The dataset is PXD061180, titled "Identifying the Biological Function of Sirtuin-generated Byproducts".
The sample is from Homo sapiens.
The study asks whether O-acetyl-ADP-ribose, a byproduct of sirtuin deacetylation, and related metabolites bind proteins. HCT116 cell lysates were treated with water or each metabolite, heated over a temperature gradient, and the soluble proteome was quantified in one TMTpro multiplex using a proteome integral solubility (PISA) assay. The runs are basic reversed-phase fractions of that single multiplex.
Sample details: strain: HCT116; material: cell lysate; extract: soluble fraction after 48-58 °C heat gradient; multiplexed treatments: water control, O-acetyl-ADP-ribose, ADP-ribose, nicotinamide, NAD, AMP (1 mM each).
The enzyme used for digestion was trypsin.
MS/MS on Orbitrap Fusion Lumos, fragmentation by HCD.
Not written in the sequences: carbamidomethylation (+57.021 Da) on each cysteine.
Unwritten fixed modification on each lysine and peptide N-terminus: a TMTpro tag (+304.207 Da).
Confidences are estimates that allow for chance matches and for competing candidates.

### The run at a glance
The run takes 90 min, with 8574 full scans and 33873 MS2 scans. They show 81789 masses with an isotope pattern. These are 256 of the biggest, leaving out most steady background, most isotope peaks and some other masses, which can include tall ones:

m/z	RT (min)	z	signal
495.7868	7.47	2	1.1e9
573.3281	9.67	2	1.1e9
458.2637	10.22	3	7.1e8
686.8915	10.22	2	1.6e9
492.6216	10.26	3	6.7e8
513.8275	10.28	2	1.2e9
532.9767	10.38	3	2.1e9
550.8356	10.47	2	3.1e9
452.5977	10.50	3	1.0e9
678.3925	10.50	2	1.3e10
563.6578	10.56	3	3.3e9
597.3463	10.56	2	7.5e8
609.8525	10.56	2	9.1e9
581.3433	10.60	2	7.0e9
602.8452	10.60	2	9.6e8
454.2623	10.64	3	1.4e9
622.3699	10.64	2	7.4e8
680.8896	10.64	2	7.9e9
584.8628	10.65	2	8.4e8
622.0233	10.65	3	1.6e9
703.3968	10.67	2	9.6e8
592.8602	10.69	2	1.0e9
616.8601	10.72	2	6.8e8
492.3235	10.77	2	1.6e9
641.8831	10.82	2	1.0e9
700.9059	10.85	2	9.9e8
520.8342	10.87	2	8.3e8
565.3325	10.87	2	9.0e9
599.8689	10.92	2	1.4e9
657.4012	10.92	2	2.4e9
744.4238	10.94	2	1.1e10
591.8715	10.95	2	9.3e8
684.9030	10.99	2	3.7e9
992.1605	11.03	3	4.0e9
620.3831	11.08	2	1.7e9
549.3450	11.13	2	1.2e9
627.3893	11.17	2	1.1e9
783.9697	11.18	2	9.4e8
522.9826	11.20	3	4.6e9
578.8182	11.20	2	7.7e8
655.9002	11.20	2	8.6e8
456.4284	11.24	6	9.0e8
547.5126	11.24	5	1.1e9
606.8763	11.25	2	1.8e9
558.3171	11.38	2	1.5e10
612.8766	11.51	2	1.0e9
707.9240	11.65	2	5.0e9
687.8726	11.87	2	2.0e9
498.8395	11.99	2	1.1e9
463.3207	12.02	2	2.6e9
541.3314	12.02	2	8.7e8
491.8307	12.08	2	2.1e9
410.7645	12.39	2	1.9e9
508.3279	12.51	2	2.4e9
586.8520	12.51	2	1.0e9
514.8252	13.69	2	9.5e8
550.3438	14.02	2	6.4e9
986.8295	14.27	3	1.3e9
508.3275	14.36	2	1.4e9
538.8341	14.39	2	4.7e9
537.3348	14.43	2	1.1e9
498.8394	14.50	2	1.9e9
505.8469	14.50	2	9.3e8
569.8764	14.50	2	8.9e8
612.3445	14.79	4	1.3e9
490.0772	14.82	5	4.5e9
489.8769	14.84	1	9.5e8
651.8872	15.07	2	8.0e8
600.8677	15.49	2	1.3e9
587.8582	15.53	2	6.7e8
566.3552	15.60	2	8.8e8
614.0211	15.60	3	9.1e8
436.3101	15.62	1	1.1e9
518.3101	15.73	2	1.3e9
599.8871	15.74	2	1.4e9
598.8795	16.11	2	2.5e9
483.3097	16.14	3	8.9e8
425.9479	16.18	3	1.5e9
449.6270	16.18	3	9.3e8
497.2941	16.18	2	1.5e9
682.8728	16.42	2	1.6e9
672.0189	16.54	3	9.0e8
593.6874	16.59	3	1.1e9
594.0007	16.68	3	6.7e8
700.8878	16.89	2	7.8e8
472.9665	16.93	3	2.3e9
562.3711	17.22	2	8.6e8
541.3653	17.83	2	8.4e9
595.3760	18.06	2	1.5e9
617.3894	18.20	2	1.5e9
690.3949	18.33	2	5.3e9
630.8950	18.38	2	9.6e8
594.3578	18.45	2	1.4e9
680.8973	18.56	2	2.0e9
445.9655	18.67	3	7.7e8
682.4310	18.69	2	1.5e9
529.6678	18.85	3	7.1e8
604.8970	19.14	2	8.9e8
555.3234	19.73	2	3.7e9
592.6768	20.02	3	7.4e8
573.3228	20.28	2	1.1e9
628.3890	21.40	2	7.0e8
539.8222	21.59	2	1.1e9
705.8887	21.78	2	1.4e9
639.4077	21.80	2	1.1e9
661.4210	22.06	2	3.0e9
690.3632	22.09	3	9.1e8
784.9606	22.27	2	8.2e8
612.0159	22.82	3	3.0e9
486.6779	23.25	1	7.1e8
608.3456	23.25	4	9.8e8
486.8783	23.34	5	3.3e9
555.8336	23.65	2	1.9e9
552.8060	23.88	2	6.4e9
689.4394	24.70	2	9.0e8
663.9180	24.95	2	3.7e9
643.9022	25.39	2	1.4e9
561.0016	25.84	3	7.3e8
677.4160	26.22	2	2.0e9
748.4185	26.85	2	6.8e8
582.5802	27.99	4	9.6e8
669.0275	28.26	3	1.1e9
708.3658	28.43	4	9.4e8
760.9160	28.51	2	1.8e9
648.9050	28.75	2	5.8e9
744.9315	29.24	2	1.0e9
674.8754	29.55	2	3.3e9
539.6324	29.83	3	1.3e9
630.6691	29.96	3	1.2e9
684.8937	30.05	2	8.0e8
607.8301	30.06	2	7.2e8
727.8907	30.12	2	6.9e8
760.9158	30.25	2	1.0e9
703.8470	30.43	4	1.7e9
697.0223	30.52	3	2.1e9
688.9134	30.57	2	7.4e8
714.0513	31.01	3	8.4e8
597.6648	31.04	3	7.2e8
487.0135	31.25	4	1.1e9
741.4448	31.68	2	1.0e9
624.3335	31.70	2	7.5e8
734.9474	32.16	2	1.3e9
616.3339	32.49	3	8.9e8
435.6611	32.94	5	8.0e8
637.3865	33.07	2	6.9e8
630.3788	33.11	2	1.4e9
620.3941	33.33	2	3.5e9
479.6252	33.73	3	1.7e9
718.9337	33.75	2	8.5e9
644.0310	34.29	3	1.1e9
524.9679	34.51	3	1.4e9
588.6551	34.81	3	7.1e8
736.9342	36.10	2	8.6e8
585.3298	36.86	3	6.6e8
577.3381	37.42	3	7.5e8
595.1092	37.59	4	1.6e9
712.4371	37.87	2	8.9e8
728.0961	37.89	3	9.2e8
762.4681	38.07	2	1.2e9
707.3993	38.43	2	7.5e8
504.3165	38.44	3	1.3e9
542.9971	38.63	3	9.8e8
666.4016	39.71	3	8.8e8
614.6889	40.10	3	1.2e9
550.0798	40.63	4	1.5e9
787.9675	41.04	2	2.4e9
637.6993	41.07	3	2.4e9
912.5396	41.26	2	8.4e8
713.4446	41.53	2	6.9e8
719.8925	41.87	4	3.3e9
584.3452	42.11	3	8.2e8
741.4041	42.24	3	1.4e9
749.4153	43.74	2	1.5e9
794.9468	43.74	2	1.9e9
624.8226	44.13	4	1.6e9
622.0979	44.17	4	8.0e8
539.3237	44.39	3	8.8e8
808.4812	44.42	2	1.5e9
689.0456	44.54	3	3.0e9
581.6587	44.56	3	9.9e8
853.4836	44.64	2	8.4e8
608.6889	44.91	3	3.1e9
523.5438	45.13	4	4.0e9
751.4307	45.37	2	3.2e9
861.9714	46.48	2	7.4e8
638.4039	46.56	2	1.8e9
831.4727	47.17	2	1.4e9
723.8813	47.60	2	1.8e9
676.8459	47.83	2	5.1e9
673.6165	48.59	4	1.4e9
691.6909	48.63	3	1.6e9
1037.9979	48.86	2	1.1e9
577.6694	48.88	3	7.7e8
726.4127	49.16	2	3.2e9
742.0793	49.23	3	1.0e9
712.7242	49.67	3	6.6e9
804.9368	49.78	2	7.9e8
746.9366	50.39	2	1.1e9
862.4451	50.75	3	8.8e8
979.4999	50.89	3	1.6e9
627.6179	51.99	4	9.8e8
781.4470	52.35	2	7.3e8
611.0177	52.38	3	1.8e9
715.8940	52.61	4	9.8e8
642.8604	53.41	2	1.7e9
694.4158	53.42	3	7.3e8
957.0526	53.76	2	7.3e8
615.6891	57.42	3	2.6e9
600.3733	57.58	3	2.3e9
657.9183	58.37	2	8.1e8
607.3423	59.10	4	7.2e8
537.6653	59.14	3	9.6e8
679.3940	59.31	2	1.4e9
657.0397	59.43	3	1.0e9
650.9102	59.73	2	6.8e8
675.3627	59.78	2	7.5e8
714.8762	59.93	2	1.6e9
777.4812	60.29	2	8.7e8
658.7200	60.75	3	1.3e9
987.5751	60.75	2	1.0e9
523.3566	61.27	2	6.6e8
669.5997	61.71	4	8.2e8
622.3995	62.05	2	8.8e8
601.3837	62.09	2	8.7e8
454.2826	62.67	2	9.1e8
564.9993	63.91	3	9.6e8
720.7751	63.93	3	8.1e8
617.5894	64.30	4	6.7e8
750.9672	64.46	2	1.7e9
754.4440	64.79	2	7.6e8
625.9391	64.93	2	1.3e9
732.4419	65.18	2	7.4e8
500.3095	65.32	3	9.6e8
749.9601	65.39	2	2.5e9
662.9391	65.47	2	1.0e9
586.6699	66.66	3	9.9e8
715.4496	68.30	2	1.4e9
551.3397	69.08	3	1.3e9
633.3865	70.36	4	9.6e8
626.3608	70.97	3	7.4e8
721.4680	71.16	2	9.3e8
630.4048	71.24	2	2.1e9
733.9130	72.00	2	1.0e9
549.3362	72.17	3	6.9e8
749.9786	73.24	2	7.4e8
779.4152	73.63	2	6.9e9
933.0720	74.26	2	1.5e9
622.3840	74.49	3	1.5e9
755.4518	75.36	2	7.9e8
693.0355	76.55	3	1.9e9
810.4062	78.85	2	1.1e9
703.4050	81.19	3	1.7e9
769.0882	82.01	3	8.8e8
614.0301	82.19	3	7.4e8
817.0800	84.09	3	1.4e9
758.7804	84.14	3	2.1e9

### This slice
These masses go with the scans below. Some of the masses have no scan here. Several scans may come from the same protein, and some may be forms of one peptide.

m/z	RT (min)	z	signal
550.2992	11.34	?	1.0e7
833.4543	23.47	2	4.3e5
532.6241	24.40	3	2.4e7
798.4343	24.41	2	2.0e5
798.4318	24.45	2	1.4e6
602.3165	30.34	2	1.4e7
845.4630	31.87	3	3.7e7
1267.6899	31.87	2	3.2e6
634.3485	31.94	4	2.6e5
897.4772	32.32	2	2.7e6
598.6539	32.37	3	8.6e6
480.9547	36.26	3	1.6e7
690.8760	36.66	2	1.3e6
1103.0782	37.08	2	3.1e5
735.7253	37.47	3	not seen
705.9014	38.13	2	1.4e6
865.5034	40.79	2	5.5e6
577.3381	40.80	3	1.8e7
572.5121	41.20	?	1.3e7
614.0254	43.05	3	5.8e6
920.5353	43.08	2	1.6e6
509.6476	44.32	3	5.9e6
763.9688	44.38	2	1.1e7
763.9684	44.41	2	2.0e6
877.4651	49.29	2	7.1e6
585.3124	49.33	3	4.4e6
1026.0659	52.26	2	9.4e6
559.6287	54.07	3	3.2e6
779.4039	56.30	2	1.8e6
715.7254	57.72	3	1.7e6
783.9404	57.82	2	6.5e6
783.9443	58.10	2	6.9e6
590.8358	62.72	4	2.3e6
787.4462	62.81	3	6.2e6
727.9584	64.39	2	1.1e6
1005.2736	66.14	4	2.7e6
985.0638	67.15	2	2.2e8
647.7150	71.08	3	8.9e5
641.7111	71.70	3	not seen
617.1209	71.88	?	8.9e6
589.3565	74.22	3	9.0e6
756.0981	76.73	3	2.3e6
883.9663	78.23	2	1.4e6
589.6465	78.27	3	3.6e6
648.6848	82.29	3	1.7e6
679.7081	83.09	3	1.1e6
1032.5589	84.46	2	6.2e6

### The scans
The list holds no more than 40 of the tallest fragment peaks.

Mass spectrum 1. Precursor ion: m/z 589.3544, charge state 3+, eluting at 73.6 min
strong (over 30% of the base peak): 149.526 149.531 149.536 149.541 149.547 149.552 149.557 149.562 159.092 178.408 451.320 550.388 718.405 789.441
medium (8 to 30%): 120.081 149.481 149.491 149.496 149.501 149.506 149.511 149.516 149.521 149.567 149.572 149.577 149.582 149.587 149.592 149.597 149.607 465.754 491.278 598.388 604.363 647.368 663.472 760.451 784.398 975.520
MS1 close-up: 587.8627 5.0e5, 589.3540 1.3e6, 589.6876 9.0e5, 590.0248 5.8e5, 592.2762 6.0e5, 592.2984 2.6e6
Top hit: DALNAWQLVK
Confidence: 99%
Also possible: n/a
Source protein: Bifunctional purine biosynthesis protein ATIC (ATIC, P31939)
Peak annotations: 159.09 -> W immonium; 451.32 -> y1; 491.28 -> b2; 550.39 -> y2; 604.36 -> b3; 663.47 -> y3; 718.41 -> b4; 789.44 -> b5; 975.52 -> b6

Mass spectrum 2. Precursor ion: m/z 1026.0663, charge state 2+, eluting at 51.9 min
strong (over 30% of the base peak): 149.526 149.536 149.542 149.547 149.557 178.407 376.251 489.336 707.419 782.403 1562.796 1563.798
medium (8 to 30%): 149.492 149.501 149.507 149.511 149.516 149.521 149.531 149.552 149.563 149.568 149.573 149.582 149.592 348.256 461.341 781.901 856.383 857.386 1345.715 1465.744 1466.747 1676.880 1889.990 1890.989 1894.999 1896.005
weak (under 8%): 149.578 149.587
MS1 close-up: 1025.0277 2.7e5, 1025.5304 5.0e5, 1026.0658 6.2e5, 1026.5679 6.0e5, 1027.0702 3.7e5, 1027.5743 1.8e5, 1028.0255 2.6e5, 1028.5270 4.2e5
Top hit: ALPPEQQFEPPLQPR
Confidence: 90%
Also possible: n/a
Source protein: 2-aminoethanethiol dioxygenase (ADO, Q96SZ5)
Peak annotations: 348.26 -> a1; 376.25 -> b1; 461.34 -> a2; 489.34 -> b2; 707.42 -> y6; 781.90 -> y13²⁺; 1465.74 -> y12; 1562.80 -> y13

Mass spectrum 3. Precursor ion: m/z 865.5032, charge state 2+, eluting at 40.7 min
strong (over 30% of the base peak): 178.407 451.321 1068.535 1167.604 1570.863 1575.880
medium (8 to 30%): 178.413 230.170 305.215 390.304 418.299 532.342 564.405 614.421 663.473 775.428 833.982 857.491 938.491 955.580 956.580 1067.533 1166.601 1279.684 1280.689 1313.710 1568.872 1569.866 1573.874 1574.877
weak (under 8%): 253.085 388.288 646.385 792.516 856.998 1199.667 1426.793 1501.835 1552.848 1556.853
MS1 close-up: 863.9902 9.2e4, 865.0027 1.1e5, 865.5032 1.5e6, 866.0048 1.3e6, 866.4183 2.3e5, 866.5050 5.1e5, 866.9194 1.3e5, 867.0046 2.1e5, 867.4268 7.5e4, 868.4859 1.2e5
Top hit: LNNEYEVIK
Confidence: 99%
Also possible: n/a
Source protein: Thyroid receptor-interacting protein 11 (TRIP11, Q15643)
Peak annotations: 305.22 -> tag ion; 390.30 -> a1; 418.30 -> b1; 451.32 -> y1; 532.34 -> b2; 564.41 -> y2; 646.39 -> b3; 663.47 -> y3; 775.43 -> b4; 792.52 -> y4; 857.00 -> p-NH3²⁺; 938.49 -> b5; 955.58 -> y5; 1067.53 -> b6; 1166.60 -> b7; 1279.68 -> b8

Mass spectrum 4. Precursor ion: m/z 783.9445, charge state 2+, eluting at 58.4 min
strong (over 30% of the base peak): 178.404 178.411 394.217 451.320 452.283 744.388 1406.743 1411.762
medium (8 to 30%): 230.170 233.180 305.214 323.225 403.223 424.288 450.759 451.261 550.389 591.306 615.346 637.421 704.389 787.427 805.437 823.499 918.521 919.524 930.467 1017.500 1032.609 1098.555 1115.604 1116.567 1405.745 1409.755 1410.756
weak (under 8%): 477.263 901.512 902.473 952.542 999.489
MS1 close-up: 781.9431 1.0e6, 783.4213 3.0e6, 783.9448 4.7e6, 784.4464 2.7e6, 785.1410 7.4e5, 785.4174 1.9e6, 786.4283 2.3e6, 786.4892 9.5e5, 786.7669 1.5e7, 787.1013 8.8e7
Top hit: FYEWSVK
Confidence: 99%
Also possible: n/a
Source protein: Activator of 90 kDa heat shock protein ATPase homolog 1 (AHSA1, O95433)
Peak annotations: 305.21 -> tag ion; 424.29 -> a1; 451.32 -> y1; 452.28 -> b1; 550.39 -> y2; 615.35 -> b2; 637.42 -> y3; 744.39 -> b3; 823.50 -> y4; 902.47 -> a4; 930.47 -> b4; 952.54 -> y5; 999.49 -> b5-H2O; 1017.50 -> b5; 1098.56 -> b6-H2O; 1115.60 -> y6; 1116.57 -> b6

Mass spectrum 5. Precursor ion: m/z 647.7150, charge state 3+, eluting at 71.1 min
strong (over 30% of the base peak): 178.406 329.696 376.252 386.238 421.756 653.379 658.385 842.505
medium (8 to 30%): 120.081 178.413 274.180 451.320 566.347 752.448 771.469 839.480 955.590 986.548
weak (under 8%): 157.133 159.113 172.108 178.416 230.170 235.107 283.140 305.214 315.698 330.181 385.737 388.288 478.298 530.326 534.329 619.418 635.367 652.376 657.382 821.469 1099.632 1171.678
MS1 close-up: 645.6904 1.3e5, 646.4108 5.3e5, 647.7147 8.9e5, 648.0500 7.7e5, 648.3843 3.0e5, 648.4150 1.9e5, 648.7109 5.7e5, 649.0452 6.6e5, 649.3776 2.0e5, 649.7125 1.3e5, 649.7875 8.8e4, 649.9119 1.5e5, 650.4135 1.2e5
Top hit: APGQLALFSVSDK
Confidence: 99%
Also possible: n/a
Source protein: Bifunctional purine biosynthesis protein ATIC (ATIC, P31939)
Peak annotations: 120.08 -> F immonium; 235.11 -> internal FS; 283.14 -> internal PGQ; 305.21 -> tag ion; 376.25 -> b1; 451.32 -> y1; 530.33 -> b3; 566.35 -> y2; 635.37 -> y3-H2O; 653.38 -> y3; 658.39 -> b4; 752.45 -> y4; 771.47 -> b5; 821.47 -> y5-H2O; 839.48 -> y5; 842.51 -> b6; 955.59 -> b7; 986.55 -> y6; 1099.63 -> y7; 1171.68 -> b9-H2O

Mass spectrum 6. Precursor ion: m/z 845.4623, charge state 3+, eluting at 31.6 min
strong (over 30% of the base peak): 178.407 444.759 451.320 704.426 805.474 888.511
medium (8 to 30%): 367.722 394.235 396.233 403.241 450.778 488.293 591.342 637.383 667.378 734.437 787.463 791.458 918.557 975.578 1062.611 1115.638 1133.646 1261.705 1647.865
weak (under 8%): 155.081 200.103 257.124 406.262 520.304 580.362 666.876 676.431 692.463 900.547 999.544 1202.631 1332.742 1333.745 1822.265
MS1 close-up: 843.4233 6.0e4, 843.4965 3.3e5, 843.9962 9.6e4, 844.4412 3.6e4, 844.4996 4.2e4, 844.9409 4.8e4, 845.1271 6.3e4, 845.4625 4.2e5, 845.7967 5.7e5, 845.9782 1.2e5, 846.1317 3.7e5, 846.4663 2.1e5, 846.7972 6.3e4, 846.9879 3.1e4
Top hit: TNAITLGSAQAGQEPGPGEK
Confidence: 99%
Also possible: n/a
Source protein: Ras-related protein Rab-25 (RAB25, P57735)
Peak annotations: 155.08 -> internal PG; 200.10 -> internal AQ; 257.12 -> internal QAG; 367.72 -> y4²⁺; 396.23 -> y5²⁺; 406.26 -> b1; 444.76 -> y6²⁺; 451.32 -> y1; 520.30 -> b2; 580.36 -> y2; 591.34 -> b3; 637.38 -> y3; 676.43 -> a4; 704.43 -> b4; 734.44 -> y4; 787.46 -> b5-H2O; 791.46 -> y5; 805.47 -> b5; 888.51 -> y6; 900.55 -> b6-H2O; 918.56 -> b6; 975.58 -> b7; 999.54 -> y7-H2O; 1062.61 -> b8; 1115.64 -> b9-H2O; 1133.65 -> b9; 1202.63 -> y9; 1261.71 -> b10; 1332.74 -> b11; 1333.75 -> b11 iso1

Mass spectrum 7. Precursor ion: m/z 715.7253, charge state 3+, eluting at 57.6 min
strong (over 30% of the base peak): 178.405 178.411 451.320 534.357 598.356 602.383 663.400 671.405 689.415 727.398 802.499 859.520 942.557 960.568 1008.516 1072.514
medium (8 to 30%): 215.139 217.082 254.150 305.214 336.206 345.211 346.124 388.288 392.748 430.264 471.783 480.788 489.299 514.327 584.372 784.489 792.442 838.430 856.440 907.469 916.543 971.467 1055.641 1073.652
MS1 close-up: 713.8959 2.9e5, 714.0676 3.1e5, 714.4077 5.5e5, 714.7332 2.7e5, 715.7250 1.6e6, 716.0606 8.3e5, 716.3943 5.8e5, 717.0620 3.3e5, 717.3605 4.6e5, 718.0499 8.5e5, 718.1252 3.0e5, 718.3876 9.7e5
Top hit: PSLSLGTITDEEM[+15.9949]K
Confidence: 99%
Also possible: n/a
Source protein: Nuclear mitotic apparatus protein 1 (NUMA1, Q14980)
Peak annotations: 215.14 -> internal TI; 217.08 -> internal TD; 305.21 -> tag ion; 346.12 -> internal TDE; 451.32 -> y1; 489.30 -> b2; 534.36 -> y2-CH4SO; 584.37 -> b3-H2O; 598.36 -> y2; 602.38 -> b3; 663.40 -> y3-CH4SO; 671.41 -> b4-H2O; 689.42 -> b4; 727.40 -> y3; 784.49 -> b5-H2O; 792.44 -> y4-CH4SO; 802.50 -> b5; 838.43 -> y4-H2O; 856.44 -> y4; 859.52 -> b6; 907.47 -> y5-CH4SO; 942.56 -> b7-H2O; 960.57 -> b7; 971.47 -> y5; 1008.52 -> y6-CH4SO; 1055.64 -> b8-H2O; 1072.51 -> y6; 1073.65 -> b8

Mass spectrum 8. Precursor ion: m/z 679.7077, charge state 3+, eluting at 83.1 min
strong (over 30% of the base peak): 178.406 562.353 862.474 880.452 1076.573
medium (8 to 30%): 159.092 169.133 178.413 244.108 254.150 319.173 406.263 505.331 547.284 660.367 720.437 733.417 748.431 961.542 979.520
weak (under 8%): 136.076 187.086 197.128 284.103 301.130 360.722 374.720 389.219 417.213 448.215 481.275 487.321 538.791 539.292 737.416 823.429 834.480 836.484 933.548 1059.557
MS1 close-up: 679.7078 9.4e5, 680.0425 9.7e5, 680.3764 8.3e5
Top hit: TVGWNVPVGYLVESGR
Confidence: 99%
Also possible: n/a
Source protein: Melanotransferrin (MELTF, P08582)
Peak annotations: 136.08 -> Y immonium; 159.09 -> W immonium; 169.13 -> internal VP-CO; 197.13 -> internal VP; 244.11 -> internal GW; 254.15 -> internal PVG; 301.13 -> internal WN; 319.17 -> y3; 406.26 -> b1; 417.21 -> internal PVGY; 448.22 -> y4; 487.32 -> b2-H2O; 505.33 -> b2; 538.79 -> y10²⁺; 539.29 -> y10²⁺ iso1; 547.28 -> y5; 562.35 -> b3; 660.37 -> y6; 720.44 -> a4; 748.43 -> b4; 823.43 -> y7; 834.48 -> a5; 862.47 -> b5; 880.45 -> y8; 933.55 -> a6; 961.54 -> b6; 979.52 -> y9; 1059.56 -> y10-NH3; 1076.57 -> y10

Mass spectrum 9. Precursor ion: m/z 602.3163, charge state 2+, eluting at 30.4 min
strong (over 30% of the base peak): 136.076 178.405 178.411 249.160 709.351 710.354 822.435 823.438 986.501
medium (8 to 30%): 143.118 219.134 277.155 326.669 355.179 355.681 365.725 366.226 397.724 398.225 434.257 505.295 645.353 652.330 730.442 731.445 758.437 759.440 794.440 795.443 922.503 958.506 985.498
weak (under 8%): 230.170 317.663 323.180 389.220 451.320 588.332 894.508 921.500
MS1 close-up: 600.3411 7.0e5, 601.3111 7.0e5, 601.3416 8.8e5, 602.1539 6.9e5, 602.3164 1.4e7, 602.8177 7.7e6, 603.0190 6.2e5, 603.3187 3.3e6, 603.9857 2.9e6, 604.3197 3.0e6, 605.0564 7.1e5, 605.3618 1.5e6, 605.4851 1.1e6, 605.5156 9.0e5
Top hit: EAM[+15.9949]GIYIS
Confidence: 99%
Also possible: n/a
Source protein: Activator of 90 kDa heat shock protein ATPase homolog 1 (AHSA1, O95433)
Peak annotations: 136.08 -> Y immonium; 219.13 -> y2; 434.26 -> b1; 505.30 -> b2; 588.33 -> b3-CH4SO; 645.35 -> b4-CH4SO; 652.33 -> b3; 709.35 -> b4; 758.44 -> b5-CH4SO; 794.44 -> a5; 822.44 -> b5; 921.50 -> b6-CH4SO; 985.50 -> b6

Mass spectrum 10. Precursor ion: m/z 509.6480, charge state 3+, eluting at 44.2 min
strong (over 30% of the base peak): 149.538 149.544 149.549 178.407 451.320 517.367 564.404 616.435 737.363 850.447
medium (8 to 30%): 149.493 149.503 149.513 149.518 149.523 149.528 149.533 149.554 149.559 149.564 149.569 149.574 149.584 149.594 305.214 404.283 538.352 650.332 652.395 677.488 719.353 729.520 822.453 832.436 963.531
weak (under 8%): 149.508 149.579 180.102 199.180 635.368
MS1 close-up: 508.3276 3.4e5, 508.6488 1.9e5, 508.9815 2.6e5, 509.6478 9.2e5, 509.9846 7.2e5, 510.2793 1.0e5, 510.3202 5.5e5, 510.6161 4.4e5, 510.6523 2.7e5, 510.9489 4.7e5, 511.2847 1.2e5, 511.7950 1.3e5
Top hit: TEDSILLK
Confidence: 99%
Also possible: n/a
Source protein: Isoform 2 of Protein Hook homolog 2 (HOOK2, Q96ED9-2)
Peak annotations: 305.21 -> tag ion; 451.32 -> y1; 564.40 -> y2; 650.33 -> b3; 677.49 -> y3; 719.35 -> b4-H2O; 737.36 -> b4; 822.45 -> a5; 832.44 -> b5-H2O; 850.45 -> b5; 963.53 -> b6

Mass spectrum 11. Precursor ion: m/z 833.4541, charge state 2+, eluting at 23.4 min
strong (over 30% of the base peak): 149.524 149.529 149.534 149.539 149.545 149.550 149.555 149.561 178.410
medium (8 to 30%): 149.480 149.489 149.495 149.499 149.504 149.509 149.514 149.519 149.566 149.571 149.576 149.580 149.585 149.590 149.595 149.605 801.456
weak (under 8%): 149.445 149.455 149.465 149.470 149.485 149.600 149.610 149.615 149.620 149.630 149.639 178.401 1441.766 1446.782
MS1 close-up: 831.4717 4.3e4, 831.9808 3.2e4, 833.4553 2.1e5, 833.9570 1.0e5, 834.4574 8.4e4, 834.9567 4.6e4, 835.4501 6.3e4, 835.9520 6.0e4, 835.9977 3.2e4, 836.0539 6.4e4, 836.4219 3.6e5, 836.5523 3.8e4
Top hit: AM[+15.9949]YSAELEK
Confidence: 50%
Also possible: n/a
Source protein: Thyroid receptor-interacting protein 11 (TRIP11, Q15643), if the peptide is right
Peak annotations: 801.46 -> p-CH4SO²⁺

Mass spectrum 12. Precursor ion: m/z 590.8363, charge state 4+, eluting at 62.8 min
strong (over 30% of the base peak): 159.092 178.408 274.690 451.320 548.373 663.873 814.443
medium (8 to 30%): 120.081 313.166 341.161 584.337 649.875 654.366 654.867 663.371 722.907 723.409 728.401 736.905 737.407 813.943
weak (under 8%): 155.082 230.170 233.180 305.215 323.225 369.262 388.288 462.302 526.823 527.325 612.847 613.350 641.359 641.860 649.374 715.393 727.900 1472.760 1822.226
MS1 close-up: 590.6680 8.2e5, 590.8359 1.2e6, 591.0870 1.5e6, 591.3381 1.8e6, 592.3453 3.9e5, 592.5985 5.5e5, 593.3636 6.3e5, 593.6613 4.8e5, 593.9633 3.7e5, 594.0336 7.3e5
Top hit: KWEN[+0.9840]GTFPGWPK
Confidence: 98%
Also possible: n/a
Source protein: Splicing factor 3A subunit 3 (SF3A3, Q12874)
Peak annotations: 120.08 -> F immonium; 155.08 -> internal PG; 159.09 -> W immonium; 274.69 -> y2²⁺; 305.22 -> tag ion; 341.16 -> internal PGW; 369.26 -> b1²⁺; 451.32 -> y1; 462.30 -> b2²⁺; 526.82 -> b3²⁺; 527.33 -> b3²⁺ iso1; 548.37 -> y2; 584.34 -> b4²⁺; 612.85 -> b5²⁺; 613.35 -> b5²⁺ iso1; 654.37 -> b6-H2O²⁺; 654.87 -> b6-H2O²⁺ iso1; 663.37 -> b6²⁺; 663.87 -> b6²⁺ iso1; 727.90 -> b7-H2O²⁺; 736.91 -> b7²⁺; 737.41 -> b7²⁺ iso1; 813.94 -> b9²⁺

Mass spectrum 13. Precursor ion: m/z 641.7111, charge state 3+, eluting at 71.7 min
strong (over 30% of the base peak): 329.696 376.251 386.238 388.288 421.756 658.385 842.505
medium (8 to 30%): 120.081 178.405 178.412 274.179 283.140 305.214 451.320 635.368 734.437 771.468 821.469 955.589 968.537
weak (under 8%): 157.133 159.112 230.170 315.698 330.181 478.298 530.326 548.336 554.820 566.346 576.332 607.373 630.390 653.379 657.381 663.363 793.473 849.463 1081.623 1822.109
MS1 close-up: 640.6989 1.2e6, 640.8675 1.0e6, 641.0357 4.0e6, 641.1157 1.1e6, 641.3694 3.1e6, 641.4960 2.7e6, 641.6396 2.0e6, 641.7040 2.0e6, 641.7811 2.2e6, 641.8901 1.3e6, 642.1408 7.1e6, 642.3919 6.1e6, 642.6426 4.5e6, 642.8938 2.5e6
Top hit: APGQLALFSVS[-18.0106]DK
Confidence: 45%
Also possible: APGQLALFSVSD[-18.0106]K (35%); APGQLALFS[-18.0106]VSDK (10%)
Source protein: Bifunctional purine biosynthesis protein ATIC (ATIC, P31939)
Peak annotations for the first candidate: 120.08 -> F immonium; 283.14 -> internal PGQ; 305.21 -> tag ion; 376.25 -> b1; 451.32 -> y1; 530.33 -> b3; 548.34 -> y2-H2O; 566.35 -> y2; 630.39 -> a4; 635.37 -> y3; 658.39 -> b4; 734.44 -> y4; 771.47 -> b5; 821.47 -> y5; 842.51 -> b6; 955.59 -> b7; 968.54 -> y6; 1081.62 -> y7

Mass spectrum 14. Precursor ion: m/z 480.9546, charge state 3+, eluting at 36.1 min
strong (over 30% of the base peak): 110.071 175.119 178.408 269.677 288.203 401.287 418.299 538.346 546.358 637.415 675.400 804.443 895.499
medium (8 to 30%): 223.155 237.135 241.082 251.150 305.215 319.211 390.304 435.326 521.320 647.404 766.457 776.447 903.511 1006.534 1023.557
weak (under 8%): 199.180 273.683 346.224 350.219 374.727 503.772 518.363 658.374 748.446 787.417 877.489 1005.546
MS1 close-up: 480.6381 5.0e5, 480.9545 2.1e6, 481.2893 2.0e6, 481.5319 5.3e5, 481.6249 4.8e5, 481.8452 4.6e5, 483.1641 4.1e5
Top hit: LQEEVHLLR
Confidence: 99%
Also possible: n/a
Source protein: Kazrin (KAZN, Q674X7)
Peak annotations: 110.07 -> H immonium; 175.12 -> y1; 223.16 -> internal HL-CO; 237.14 -> internal VH; 251.15 -> internal HL; 269.68 -> y4²⁺; 288.20 -> y2; 305.22 -> tag ion; 319.21 -> y5²⁺; 350.22 -> internal VHL; 374.73 -> y6-H2O²⁺; 390.30 -> a1; 401.29 -> y3; 418.30 -> b1; 503.77 -> y8-NH3²⁺; 518.36 -> a2; 521.32 -> y4-NH3; 538.35 -> y4; 546.36 -> b2; 637.42 -> y5; 647.40 -> a3; 658.37 -> b3-NH3; 675.40 -> b3; 748.45 -> y6-H2O; 766.46 -> y6; 776.45 -> a4; 787.42 -> b4-NH3; 804.44 -> b4; 877.49 -> y7-H2O; 895.50 -> y7; 903.51 -> b5; 1005.55 -> y8-H2O; 1006.53 -> y8-NH3; 1023.56 -> y8

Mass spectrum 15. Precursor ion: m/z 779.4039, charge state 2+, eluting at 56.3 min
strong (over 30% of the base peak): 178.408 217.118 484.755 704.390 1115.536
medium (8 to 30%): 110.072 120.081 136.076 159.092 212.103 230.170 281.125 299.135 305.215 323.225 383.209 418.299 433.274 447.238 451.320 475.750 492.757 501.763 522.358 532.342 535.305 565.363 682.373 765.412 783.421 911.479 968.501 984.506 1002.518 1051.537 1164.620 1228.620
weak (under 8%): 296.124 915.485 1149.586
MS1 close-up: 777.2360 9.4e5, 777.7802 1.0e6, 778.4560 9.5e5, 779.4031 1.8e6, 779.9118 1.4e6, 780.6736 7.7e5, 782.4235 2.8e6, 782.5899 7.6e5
Top hit: TEFTQGM[+15.9949]ILPT
Confidence: 90%
Also possible: n/a
Source protein: Activator of 90 kDa heat shock protein ATPase homolog 1 (AHSA1, O95433)
Peak annotations: 120.08 -> F immonium; 217.12 -> y2; 305.22 -> tag ion; 535.31 -> b2; 682.37 -> b3; 765.41 -> b4-H2O; 783.42 -> b4; 911.48 -> b5; 968.50 -> b6; 1051.54 -> b7-CH4SO; 1115.54 -> b7; 1164.62 -> b8-CH4SO; 1228.62 -> b8

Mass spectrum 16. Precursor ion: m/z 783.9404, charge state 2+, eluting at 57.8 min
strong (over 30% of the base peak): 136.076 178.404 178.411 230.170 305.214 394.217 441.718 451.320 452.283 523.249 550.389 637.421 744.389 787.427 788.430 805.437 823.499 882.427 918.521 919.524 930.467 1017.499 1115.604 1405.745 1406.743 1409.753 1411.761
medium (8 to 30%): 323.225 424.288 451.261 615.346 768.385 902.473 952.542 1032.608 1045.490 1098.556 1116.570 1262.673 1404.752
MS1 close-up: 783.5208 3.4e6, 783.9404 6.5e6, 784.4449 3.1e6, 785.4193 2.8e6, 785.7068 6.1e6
The same precursor as scan 4. Recurring here: that scan's b5, b6, y1, y2, y3, y4, y5 and y6.
Top hit: FYEWSVK
Confidence: 90%
Also possible: n/a
Source protein: Activator of 90 kDa heat shock protein ATPase homolog 1 (AHSA1, O95433)
Peak annotations: 136.08 -> Y immonium; 305.21 -> tag ion; 424.29 -> a1; 451.32 -> y1; 452.28 -> b1; 550.39 -> y2; 615.35 -> b2; 637.42 -> y3; 744.39 -> b3; 823.50 -> y4; 902.47 -> a4; 930.47 -> b4; 952.54 -> y5; 1017.50 -> b5; 1098.56 -> b6-H2O; 1115.60 -> y6; 1116.57 -> b6

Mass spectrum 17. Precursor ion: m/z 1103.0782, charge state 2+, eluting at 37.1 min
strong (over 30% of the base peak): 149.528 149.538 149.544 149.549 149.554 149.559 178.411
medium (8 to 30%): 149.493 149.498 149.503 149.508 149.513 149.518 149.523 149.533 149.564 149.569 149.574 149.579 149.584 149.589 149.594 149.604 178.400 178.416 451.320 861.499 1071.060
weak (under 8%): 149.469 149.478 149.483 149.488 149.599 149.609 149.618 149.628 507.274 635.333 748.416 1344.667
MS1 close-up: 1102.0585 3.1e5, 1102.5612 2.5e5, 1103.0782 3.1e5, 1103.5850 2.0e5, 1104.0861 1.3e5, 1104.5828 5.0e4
Top hit: SDQLLSSNENFTNK
Confidence: 50%
Also possible: n/a
Source protein: Thyroid receptor-interacting protein 11 (TRIP11, Q15643), if the peptide is right
Peak annotations: 451.32 -> y1; 507.27 -> b2; 635.33 -> b3; 748.42 -> b4; 861.50 -> b5; 1344.67 -> y9

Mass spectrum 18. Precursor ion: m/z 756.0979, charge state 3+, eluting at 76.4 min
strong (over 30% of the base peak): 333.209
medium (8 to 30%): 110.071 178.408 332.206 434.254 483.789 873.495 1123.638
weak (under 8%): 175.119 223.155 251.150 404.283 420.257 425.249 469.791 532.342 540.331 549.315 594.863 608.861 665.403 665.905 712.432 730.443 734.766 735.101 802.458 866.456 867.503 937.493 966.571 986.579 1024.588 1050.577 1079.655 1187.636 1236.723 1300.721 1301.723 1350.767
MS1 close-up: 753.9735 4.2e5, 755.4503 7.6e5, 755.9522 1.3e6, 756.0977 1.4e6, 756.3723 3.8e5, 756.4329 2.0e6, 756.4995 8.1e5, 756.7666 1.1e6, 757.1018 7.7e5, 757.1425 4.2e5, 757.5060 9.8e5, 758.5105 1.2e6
Top hit: VQPTHVIHLAAM[+15.9949]VGGLFR
Confidence: 99%
Also possible: n/a
Source protein: GDP-L-fucose synthase (GFUS, Q13630)
Peak annotations: 110.07 -> H immonium; 175.12 -> y1; 404.28 -> b1; 425.25 -> b5-H2O²⁺; 434.25 -> b5²⁺; 483.79 -> b6²⁺; 532.34 -> b2; 540.33 -> b7²⁺; 549.32 -> y5; 608.86 -> b8²⁺; 665.40 -> b9²⁺; 665.91 -> b9²⁺ iso1; 712.43 -> b4-H2O; 730.44 -> b4; 734.77 -> p-CH4SO³⁺; 802.46 -> y8-CH4SO; 866.46 -> y8; 867.50 -> b5; 873.50 -> y9-CH4SO; 937.49 -> y9; 966.57 -> b6; 986.58 -> y10-CH4SO; 1050.58 -> y10; 1079.66 -> b7; 1123.64 -> y11-CH4SO; 1187.64 -> y11; 1236.72 -> y12-CH4SO; 1300.72 -> y12; 1301.72 -> y12 iso1

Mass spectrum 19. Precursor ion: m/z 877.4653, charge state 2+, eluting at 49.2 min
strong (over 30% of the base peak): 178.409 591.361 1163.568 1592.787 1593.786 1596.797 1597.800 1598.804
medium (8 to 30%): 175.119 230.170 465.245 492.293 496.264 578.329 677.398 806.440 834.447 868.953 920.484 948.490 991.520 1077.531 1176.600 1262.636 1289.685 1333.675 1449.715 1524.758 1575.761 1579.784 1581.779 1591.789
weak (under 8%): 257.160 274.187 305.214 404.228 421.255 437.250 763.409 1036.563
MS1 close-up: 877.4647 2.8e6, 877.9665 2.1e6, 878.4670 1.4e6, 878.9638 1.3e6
Top hit: CLVENAGDVAFVR
Confidence: 99%
Also possible: n/a
Source protein: Melanotransferrin (MELTF, P08582)
Peak annotations: 175.12 -> y1; 257.16 -> y2-NH3; 274.19 -> y2; 305.21 -> tag ion; 404.23 -> y3-NH3; 421.26 -> y3; 437.25 -> a1; 465.25 -> b1; 492.29 -> y4; 578.33 -> b2; 591.36 -> y5; 677.40 -> b3; 763.41 -> y7; 806.44 -> b4; 834.45 -> y8; 868.95 -> p-NH3²⁺; 920.48 -> b5; 948.49 -> y9; 991.52 -> b6; 1077.53 -> y10; 1163.57 -> b8; 1176.60 -> y11; 1262.64 -> b9; 1289.69 -> y12; 1333.68 -> b10

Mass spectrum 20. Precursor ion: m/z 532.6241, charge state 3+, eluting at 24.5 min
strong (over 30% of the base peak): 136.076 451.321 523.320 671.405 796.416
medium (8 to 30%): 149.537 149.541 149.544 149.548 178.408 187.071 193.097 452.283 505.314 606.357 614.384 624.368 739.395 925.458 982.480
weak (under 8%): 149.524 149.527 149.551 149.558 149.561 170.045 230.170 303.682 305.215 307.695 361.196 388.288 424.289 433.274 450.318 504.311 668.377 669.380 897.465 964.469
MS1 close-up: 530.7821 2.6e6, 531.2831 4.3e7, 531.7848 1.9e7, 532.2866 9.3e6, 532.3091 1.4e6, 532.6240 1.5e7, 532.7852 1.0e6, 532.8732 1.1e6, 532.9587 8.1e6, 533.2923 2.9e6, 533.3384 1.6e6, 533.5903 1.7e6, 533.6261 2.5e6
Top hit: FATDGEGYK
Confidence: 99%
Also possible: n/a
Source protein: Spectrin beta chain, non-erythrocytic 1 (SPTBN1, Q01082)
Peak annotations: 136.08 -> Y immonium; 187.07 -> internal GE; 305.22 -> tag ion; 307.70 -> y2²⁺; 424.29 -> a1; 451.32 -> y1; 452.28 -> b1; 505.31 -> b2-H2O; 523.32 -> b2; 606.36 -> b3-H2O; 614.38 -> y2; 624.37 -> b3; 671.41 -> y3; 739.40 -> b4; 796.42 -> b5; 897.47 -> a6; 925.46 -> b6; 964.47 -> b7-H2O; 982.48 -> b7

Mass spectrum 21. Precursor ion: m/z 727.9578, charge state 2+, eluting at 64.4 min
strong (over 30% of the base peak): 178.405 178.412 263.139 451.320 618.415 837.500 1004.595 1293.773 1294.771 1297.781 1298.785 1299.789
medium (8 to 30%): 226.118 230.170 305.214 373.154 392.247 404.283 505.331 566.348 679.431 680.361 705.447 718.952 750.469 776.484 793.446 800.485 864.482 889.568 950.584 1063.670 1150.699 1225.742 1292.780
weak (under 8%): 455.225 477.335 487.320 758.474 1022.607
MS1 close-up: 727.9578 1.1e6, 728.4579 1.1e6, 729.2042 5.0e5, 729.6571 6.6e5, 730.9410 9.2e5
Top hit: SILSALDK
Confidence: 99%
Also possible: n/a
Source protein: Islet cell autoantigen 1 (ICA1, Q05084)
Peak annotations: 305.21 -> tag ion; 392.25 -> b1; 451.32 -> y1; 477.34 -> a2; 487.32 -> b2-H2O; 505.33 -> b2; 566.35 -> y2; 618.42 -> b3; 679.43 -> y3; 705.45 -> b4; 718.95 -> p-H2O²⁺; 750.47 -> y4; 758.47 -> b5-H2O; 776.48 -> b5; 837.50 -> y5; 889.57 -> b6; 950.58 -> y6; 1004.60 -> b7; 1063.67 -> y7

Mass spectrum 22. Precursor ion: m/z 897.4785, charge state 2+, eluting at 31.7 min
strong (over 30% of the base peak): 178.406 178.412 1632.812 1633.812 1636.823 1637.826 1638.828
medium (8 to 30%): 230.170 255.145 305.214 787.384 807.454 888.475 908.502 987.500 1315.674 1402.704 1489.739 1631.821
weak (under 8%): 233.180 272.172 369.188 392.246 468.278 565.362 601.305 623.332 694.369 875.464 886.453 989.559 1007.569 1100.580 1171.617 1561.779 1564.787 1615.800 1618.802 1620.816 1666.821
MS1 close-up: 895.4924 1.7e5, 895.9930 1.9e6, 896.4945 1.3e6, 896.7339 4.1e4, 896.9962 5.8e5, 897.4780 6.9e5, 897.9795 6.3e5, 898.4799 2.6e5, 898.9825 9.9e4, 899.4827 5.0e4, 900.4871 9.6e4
Top hit: SSGSALTVWGTGNPR
Confidence: 99%
Also possible: n/a
Source protein: GDP-L-fucose synthase (GFUS, Q13630)
Peak annotations: 255.15 -> y2-NH3; 272.17 -> y2; 305.21 -> tag ion; 369.19 -> y3-NH3; 392.25 -> b1; 601.31 -> y6; 623.33 -> b4; 694.37 -> b5; 787.38 -> y7; 807.45 -> b6; 886.45 -> y8; 888.48 -> p-H2O²⁺; 908.50 -> b7; 987.50 -> y9; 989.56 -> b8-H2O; 1007.57 -> b8; 1100.58 -> y10; 1171.62 -> y11; 1315.67 -> y13; 1402.70 -> y14

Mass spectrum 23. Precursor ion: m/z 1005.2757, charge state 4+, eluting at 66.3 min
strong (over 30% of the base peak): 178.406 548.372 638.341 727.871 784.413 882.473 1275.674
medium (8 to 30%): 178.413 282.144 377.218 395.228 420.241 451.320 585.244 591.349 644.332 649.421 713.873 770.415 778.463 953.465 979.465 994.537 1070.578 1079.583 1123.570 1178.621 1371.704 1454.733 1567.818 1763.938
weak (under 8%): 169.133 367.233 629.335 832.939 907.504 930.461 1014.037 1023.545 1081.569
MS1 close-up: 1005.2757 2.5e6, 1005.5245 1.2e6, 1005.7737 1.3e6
Top hit: DSHPPDLGPPHIPVPPSIPVGGCNPPSSEETPK via the M+1 peak
Confidence: 99%
Also possible: n/a
Source protein: Histone-lysine N-methyltransferase SETDB1 (SETDB1, Q15047)
Peak annotations: 282.14 -> internal PPS; 367.23 -> internal IPVG; 395.23 -> internal PPSI; 420.24 -> b1; 451.32 -> y1; 548.37 -> y2; 585.24 -> internal PVGGCN; 591.35 -> internal PVPPSI; 629.34 -> y9-H2O²⁺; 638.34 -> y9²⁺; 644.33 -> b3; 649.42 -> y3; 727.87 -> b11²⁺; 778.46 -> y4; 784.41 -> b12²⁺; 832.94 -> b13²⁺; 882.47 -> b14²⁺; 907.50 -> y5; 930.46 -> y15²⁺; 953.47 -> b6; 994.54 -> y6; 1014.04 -> b17-H2O²⁺; 1070.58 -> b18-H2O²⁺; 1079.58 -> b18²⁺; 1081.57 -> y7; 1123.57 -> b8; 1178.62 -> y8; 1275.67 -> y9; 1371.70 -> b24²⁺; 1454.73 -> b11; 1567.82 -> b12; 1763.94 -> b14

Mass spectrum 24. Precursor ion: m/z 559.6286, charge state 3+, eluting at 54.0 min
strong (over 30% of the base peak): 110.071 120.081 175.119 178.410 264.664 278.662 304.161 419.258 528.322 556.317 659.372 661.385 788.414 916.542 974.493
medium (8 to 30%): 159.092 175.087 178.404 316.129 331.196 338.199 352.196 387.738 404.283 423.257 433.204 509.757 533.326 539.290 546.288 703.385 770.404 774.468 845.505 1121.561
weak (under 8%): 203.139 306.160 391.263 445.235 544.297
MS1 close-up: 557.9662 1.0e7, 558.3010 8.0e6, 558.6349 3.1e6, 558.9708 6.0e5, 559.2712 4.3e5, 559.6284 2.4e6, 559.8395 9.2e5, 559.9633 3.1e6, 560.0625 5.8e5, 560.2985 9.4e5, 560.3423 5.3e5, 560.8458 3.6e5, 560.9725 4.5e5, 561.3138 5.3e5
Top hit: NHFWELIEER
Confidence: 99%
Also possible: n/a
Source protein: E3 ubiquitin-protein ligase makorin-1 (MKRN1, Q9UHC7)
Peak annotations: 110.07 -> H immonium; 120.08 -> F immonium; 159.09 -> W immonium; 175.12 -> y1; 278.66 -> b2²⁺; 304.16 -> y2; 316.13 -> internal WE; 352.20 -> b3²⁺; 391.26 -> a1; 419.26 -> b1; 433.20 -> y3; 445.24 -> b4²⁺; 509.76 -> b5²⁺; 528.32 -> a2; 539.29 -> b2-NH3; 546.29 -> y4; 556.32 -> b2; 659.37 -> y5; 703.39 -> b3; 770.40 -> y6-H2O; 788.41 -> y6; 974.49 -> y7; 1121.56 -> y8

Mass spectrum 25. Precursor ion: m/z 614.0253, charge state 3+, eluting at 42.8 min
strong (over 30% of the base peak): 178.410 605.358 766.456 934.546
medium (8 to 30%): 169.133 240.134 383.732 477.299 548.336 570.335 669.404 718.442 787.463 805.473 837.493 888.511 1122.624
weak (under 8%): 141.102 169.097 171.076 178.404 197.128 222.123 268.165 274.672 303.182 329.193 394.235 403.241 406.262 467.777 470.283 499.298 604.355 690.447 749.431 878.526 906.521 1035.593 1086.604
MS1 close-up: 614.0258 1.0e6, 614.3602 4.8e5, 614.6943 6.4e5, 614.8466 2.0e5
Top hit: TAAGISTPAPVAGLGPR
Confidence: 99%
Also possible: n/a
Source protein: Protein FAM8A1 (FAM8A1, Q9UBU6)
Peak annotations: 141.10 -> internal PA-CO; 169.10 -> internal PA; 169.13 -> internal PV-CO; 197.13 -> internal PV; 268.17 -> internal APV; 329.19 -> y3; 383.73 -> y8²⁺; 406.26 -> b1; 467.78 -> y10²⁺; 477.30 -> b2; 499.30 -> y5; 548.34 -> b3; 570.34 -> y6; 605.36 -> b4; 669.40 -> y7; 690.45 -> a5; 718.44 -> b5; 749.43 -> y8-NH3; 766.46 -> y8; 787.46 -> b6-H2O; 805.47 -> b6; 837.49 -> y9; 878.53 -> a7; 888.51 -> b7-H2O; 906.52 -> b7; 934.55 -> y10; 1035.59 -> y11; 1122.62 -> y12

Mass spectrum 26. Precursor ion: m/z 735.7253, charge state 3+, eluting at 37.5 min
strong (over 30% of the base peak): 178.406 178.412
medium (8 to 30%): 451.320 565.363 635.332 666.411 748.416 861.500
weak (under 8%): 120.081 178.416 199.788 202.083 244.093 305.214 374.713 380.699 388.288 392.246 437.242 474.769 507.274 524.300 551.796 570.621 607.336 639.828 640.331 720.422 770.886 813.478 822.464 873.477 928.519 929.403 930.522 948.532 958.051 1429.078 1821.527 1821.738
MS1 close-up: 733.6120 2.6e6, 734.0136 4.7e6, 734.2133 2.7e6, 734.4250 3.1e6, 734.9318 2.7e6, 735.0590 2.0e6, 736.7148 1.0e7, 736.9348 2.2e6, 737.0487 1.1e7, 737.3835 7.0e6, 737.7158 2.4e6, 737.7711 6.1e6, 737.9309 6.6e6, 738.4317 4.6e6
Top hit: SDQLLSSNENFTNK
Confidence: 99%
Also possible: n/a
Source protein: Thyroid receptor-interacting protein 11 (TRIP11, Q15643)
Peak annotations: 120.08 -> F immonium; 305.21 -> tag ion; 392.25 -> b1; 451.32 -> y1; 507.27 -> b2; 565.36 -> y2; 607.34 -> a3; 635.33 -> b3; 666.41 -> y3; 720.42 -> a4; 748.42 -> b4; 813.48 -> y4; 861.50 -> b5; 930.52 -> b6-H2O; 948.53 -> b6

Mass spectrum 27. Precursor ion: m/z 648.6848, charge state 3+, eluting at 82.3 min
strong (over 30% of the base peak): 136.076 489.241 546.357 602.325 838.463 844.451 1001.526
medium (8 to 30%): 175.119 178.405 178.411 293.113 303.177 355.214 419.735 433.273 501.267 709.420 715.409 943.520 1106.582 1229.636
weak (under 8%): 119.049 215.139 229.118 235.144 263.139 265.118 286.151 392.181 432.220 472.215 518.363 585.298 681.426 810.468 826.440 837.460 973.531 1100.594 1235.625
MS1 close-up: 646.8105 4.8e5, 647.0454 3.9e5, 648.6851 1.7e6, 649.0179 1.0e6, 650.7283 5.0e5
Top hit: QIYEYVEILGEQR
Confidence: 99%
Also possible: n/a
Source protein: Splicing factor 3A subunit 3 (SF3A3, Q12874)
Peak annotations: 136.08 -> Y immonium; 175.12 -> y1; 229.12 -> internal VE; 235.14 -> internal YV-CO; 263.14 -> internal YV; 265.12 -> internal YE-CO; 286.15 -> y2-NH3; 293.11 -> internal YE; 303.18 -> y2; 392.18 -> internal EYV; 432.22 -> y3; 433.27 -> b1; 472.22 -> y4-NH3; 489.24 -> y4; 518.36 -> a2; 546.36 -> b2; 585.30 -> y5-NH3; 602.33 -> y5; 681.43 -> a3; 709.42 -> b3; 715.41 -> y6; 810.47 -> a4; 826.44 -> y7-H2O; 838.46 -> b4; 844.45 -> y7; 943.52 -> y8; 973.53 -> a5; 1001.53 -> b5; 1100.59 -> b6; 1106.58 -> y9; 1229.64 -> b7; 1235.63 -> y10

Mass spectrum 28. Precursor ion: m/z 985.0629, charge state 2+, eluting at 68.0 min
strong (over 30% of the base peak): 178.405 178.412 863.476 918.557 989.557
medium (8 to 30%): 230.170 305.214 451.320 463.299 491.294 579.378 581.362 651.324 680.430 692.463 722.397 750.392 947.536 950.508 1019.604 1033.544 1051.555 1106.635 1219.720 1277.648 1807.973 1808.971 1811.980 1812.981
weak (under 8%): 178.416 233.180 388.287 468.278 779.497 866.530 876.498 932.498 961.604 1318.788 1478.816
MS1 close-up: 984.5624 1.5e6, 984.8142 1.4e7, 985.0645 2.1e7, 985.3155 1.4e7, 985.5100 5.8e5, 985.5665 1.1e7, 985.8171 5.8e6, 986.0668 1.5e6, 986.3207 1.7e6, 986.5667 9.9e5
Top hit: WCVLSTPEIQK
Confidence: 90%
Also possible: n/a
Source protein: Melanotransferrin (MELTF, P08582)
Peak annotations: 305.21 -> tag ion; 451.32 -> y1; 463.30 -> a1; 491.29 -> b1; 579.38 -> y2; 651.32 -> b2; 692.46 -> y3; 722.40 -> a3; 750.39 -> b3; 863.48 -> b4; 918.56 -> y5; 932.50 -> b5-H2O; 950.51 -> b5; 1019.60 -> y6; 1033.54 -> b6-H2O; 1051.56 -> b6; 1106.64 -> y7; 1219.72 -> y8; 1277.65 -> b8; 1318.79 -> y9; 1478.82 -> y10

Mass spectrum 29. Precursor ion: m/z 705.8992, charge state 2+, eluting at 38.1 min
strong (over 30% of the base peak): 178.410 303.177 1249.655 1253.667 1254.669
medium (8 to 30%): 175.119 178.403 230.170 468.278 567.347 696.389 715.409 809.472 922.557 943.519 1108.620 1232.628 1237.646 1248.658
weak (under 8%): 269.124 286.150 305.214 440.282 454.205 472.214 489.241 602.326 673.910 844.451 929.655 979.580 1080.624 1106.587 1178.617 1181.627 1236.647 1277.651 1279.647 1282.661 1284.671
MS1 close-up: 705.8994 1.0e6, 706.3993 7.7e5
Relative to scan 27, this peptide measures about 533.25 Da lighter. The peaks in common include that scan's y1, y2, y4, y5, y6, y7 and y8. Shifted by that mass: scan 27's b5 to 468.28 (b1 here), b6 to 567.35 (b2 here), b7 to 696.39 (b3 here).
Top hit: YVEILGEQR
Confidence: 99%
Also possible: n/a
Source protein: Splicing factor 3A subunit 3 (SF3A3, Q12874)
Peak annotations: 175.12 -> y1; 286.15 -> y2-NH3; 303.18 -> y2; 305.21 -> tag ion; 440.28 -> a1; 468.28 -> b1; 472.21 -> y4-NH3; 489.24 -> y4; 567.35 -> b2; 602.33 -> y5; 696.39 -> b3; 715.41 -> y6; 809.47 -> b4; 844.45 -> y7; 922.56 -> b5; 943.52 -> y8; 979.58 -> b6; 1080.62 -> a7; 1108.62 -> b7

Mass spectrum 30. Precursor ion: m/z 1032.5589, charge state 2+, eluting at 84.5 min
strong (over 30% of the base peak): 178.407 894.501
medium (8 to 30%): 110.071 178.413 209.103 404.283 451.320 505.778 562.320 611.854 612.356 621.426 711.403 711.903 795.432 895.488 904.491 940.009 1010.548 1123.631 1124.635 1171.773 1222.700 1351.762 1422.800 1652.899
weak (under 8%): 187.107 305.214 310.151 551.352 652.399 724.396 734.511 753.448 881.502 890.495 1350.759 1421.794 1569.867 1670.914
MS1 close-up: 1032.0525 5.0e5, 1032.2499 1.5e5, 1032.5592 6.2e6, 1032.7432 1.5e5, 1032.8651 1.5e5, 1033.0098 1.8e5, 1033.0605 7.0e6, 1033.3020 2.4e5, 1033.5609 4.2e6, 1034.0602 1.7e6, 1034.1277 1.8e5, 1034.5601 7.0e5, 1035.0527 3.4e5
Top hit: VFTTQELVQAFTHAPA
Confidence: 99%
Also possible: n/a
Source protein: Activator of 90 kDa heat shock protein ATPase homolog 1 (AHSA1, O95433)
Peak annotations: 110.07 -> H immonium; 187.11 -> y2; 305.21 -> tag ion; 310.15 -> internal THA; 404.28 -> b1; 551.35 -> b2; 652.40 -> b3; 753.45 -> b4; 881.50 -> b5; 1010.55 -> b6; 1123.63 -> b7; 1124.64 -> b7 iso1; 1222.70 -> b8; 1350.76 -> b9; 1421.79 -> b10; 1422.80 -> b10 iso1; 1652.90 -> b12-NH3

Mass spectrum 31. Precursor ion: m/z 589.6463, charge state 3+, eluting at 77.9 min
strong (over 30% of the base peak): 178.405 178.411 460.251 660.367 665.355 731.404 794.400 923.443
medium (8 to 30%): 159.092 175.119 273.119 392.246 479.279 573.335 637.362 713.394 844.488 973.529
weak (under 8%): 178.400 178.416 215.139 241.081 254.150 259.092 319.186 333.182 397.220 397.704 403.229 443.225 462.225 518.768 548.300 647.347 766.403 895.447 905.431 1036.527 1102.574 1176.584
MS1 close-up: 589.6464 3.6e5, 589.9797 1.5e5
Top hit: SSWEELASLGLDR
Confidence: 99%
Also possible: n/a
Source protein: Splicing factor 3A subunit 3 (SF3A3, Q12874)
Peak annotations: 159.09 -> W immonium; 175.12 -> y1; 241.08 -> internal EE-H2O; 259.09 -> internal EE; 273.12 -> y2-NH3; 392.25 -> b1; 403.23 -> y3; 443.23 -> y4-NH3; 460.25 -> y4; 479.28 -> b2; 573.34 -> y5; 637.36 -> a3; 647.35 -> b3-H2O; 660.37 -> y6; 665.36 -> b3; 713.39 -> y7-H2O; 731.40 -> y7; 766.40 -> a4; 794.40 -> b4; 844.49 -> y8; 895.45 -> a5; 905.43 -> b5-H2O; 923.44 -> b5; 973.53 -> y9; 1036.53 -> b6; 1102.57 -> y10; 1176.58 -> b8-H2O

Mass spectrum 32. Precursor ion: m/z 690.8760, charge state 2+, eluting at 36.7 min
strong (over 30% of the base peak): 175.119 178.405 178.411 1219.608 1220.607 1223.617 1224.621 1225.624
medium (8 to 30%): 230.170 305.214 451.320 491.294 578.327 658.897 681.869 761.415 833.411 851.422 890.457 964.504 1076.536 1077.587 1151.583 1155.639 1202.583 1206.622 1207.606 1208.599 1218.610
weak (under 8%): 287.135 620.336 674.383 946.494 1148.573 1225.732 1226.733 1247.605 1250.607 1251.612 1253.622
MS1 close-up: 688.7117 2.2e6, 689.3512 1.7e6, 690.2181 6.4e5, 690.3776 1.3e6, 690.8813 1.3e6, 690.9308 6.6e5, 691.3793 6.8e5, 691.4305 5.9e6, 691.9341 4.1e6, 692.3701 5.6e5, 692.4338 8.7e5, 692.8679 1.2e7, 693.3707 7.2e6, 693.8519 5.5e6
Top hit: WESGSLLER
Confidence: 99%
Also possible: n/a
Source protein: Transcription elongation regulator 1 (TCERG1, O14776)
Peak annotations: 175.12 -> y1; 287.14 -> y2-NH3; 305.21 -> tag ion; 491.29 -> b1; 620.34 -> b2; 674.38 -> y6; 681.87 -> p-H2O²⁺; 761.42 -> y7; 833.41 -> b5-H2O; 851.42 -> b5; 890.46 -> y8; 946.49 -> b6-H2O; 964.50 -> b6; 1077.59 -> b7; 1206.62 -> b8

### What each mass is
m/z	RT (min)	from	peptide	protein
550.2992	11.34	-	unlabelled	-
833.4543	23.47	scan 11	AM[+15.9949]YSAELEK (uncertain)	TRIP11, if the peptide is right
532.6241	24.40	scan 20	FATDGEGYK	SPTBN1
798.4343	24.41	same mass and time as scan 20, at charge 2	FATDGEGYK	SPTBN1
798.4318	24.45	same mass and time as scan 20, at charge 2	FATDGEGYK	SPTBN1
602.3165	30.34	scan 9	EAM[+15.9949]GIYIS	AHSA1
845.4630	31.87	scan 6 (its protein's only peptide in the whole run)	TNAITLGSAQAGQEPGPGEK	RAB25 (rests on one peptide)
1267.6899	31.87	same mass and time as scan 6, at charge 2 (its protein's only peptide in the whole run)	TNAITLGSAQAGQEPGPGEK	RAB25 (rests on one peptide)
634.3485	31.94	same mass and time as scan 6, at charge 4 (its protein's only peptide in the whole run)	TNAITLGSAQAGQEPGPGEK	RAB25 (rests on one peptide)
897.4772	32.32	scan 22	SSGSALTVWGTGNPR	GFUS
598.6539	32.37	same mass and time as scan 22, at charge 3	SSGSALTVWGTGNPR	GFUS
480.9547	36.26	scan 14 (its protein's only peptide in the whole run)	LQEEVHLLR	KAZN (rests on one peptide)
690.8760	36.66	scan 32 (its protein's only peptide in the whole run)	WESGSLLER	TCERG1 (rests on one peptide)
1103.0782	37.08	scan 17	SDQLLSSNENFTNK (uncertain)	TRIP11, if the peptide is right
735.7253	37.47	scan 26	SDQLLSSNENFTNK	TRIP11
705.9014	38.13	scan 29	YVEILGEQR	SF3A3
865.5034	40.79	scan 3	LNNEYEVIK	TRIP11
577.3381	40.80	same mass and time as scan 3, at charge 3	LNNEYEVIK	TRIP11
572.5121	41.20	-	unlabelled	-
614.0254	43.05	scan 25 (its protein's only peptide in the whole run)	TAAGISTPAPVAGLGPR	FAM8A1 (rests on one peptide)
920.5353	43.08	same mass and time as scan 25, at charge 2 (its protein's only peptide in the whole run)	TAAGISTPAPVAGLGPR	FAM8A1 (rests on one peptide)
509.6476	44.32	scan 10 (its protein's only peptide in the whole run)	TEDSILLK	HOOK2 (rests on one peptide)
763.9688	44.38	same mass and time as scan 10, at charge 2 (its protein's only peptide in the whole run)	TEDSILLK	HOOK2 (rests on one peptide)
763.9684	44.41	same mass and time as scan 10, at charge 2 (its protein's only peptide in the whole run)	TEDSILLK	HOOK2 (rests on one peptide)
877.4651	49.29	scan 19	CLVENAGDVAFVR	MELTF
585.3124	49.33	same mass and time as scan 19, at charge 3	CLVENAGDVAFVR	MELTF
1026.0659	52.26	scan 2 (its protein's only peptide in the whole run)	ALPPEQQFEPPLQPR	ADO (rests on one peptide)
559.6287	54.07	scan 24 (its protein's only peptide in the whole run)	NHFWELIEER	MKRN1 (rests on one peptide)
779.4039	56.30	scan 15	TEFTQGM[+15.9949]ILPT	AHSA1
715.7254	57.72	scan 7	PSLSLGTITDEEM[+15.9949]K	NUMA1
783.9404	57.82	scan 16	FYEWSVK	AHSA1
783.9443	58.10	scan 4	FYEWSVK	AHSA1
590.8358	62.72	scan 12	KWEN[+0.9840]GTFPGWPK	SF3A3
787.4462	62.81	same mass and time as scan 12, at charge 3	KWEN[+0.9840]GTFPGWPK	SF3A3
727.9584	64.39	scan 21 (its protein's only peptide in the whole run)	SILSALDK	ICA1 (rests on one peptide)
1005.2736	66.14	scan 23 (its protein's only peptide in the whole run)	DSHPPDLGPPHIPVPPSIPVGGCNPPSSEETPK via the M+1 peak	SETDB1 (rests on one peptide)
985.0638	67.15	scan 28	WCVLSTPEIQK	MELTF
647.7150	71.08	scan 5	APGQLALFSVSDK	ATIC
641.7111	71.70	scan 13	APGQLALFSVS[-18.0106]DK (site uncertain)	ATIC
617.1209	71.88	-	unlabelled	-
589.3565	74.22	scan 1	DALNAWQLVK	ATIC
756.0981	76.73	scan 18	VQPTHVIHLAAM[+15.9949]VGGLFR	GFUS
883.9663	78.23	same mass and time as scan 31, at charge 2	SSWEELASLGLDR	SF3A3
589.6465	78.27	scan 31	SSWEELASLGLDR	SF3A3
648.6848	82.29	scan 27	QIYEYVEILGEQR	SF3A3
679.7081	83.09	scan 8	TVGWNVPVGYLVESGR	MELTF
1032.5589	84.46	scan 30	VFTTQELVQAFTHAPA	AHSA1

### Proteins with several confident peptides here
- Scans 1, 5 and 13: 2 peptides of Bifunctional purine biosynthesis protein ATIC (ATIC, P31939). These scans cover residues 2-14 and 242-251 of its 592 residues.
- Scans 3 and 26: 2 peptides of Thyroid receptor-interacting protein 11 (TRIP11, Q15643). These scans cover residues 448-456 and 1420-1433 of its 1979 residues. Scans 11 and 17 may belong here too.
- Scans 4, 9, 15, 16 and 30: 4 peptides of Activator of 90 kDa heat shock protein ATPase homolog 1 (AHSA1, O95433). These scans cover residues 80-86, 146-153, 157-167 and 225-240 of its 338 residues.
- Scans 8, 19 and 28: 3 peptides of Melanotransferrin (MELTF, P08582). These scans cover residues 137-152, 368-378 and 562-574 of its 738 residues.
- Scans 12, 27, 29 and 31: 4 peptides of Splicing factor 3A subunit 3 (SF3A3, Q12874). These scans cover residues 220-231, 250-262 and 326-338 of its 501 residues.
- Scans 18 and 22: 2 peptides of GDP-L-fucose synthase (GFUS, Q13630). These scans cover residues 61-78 and 200-214 of its 321 residues.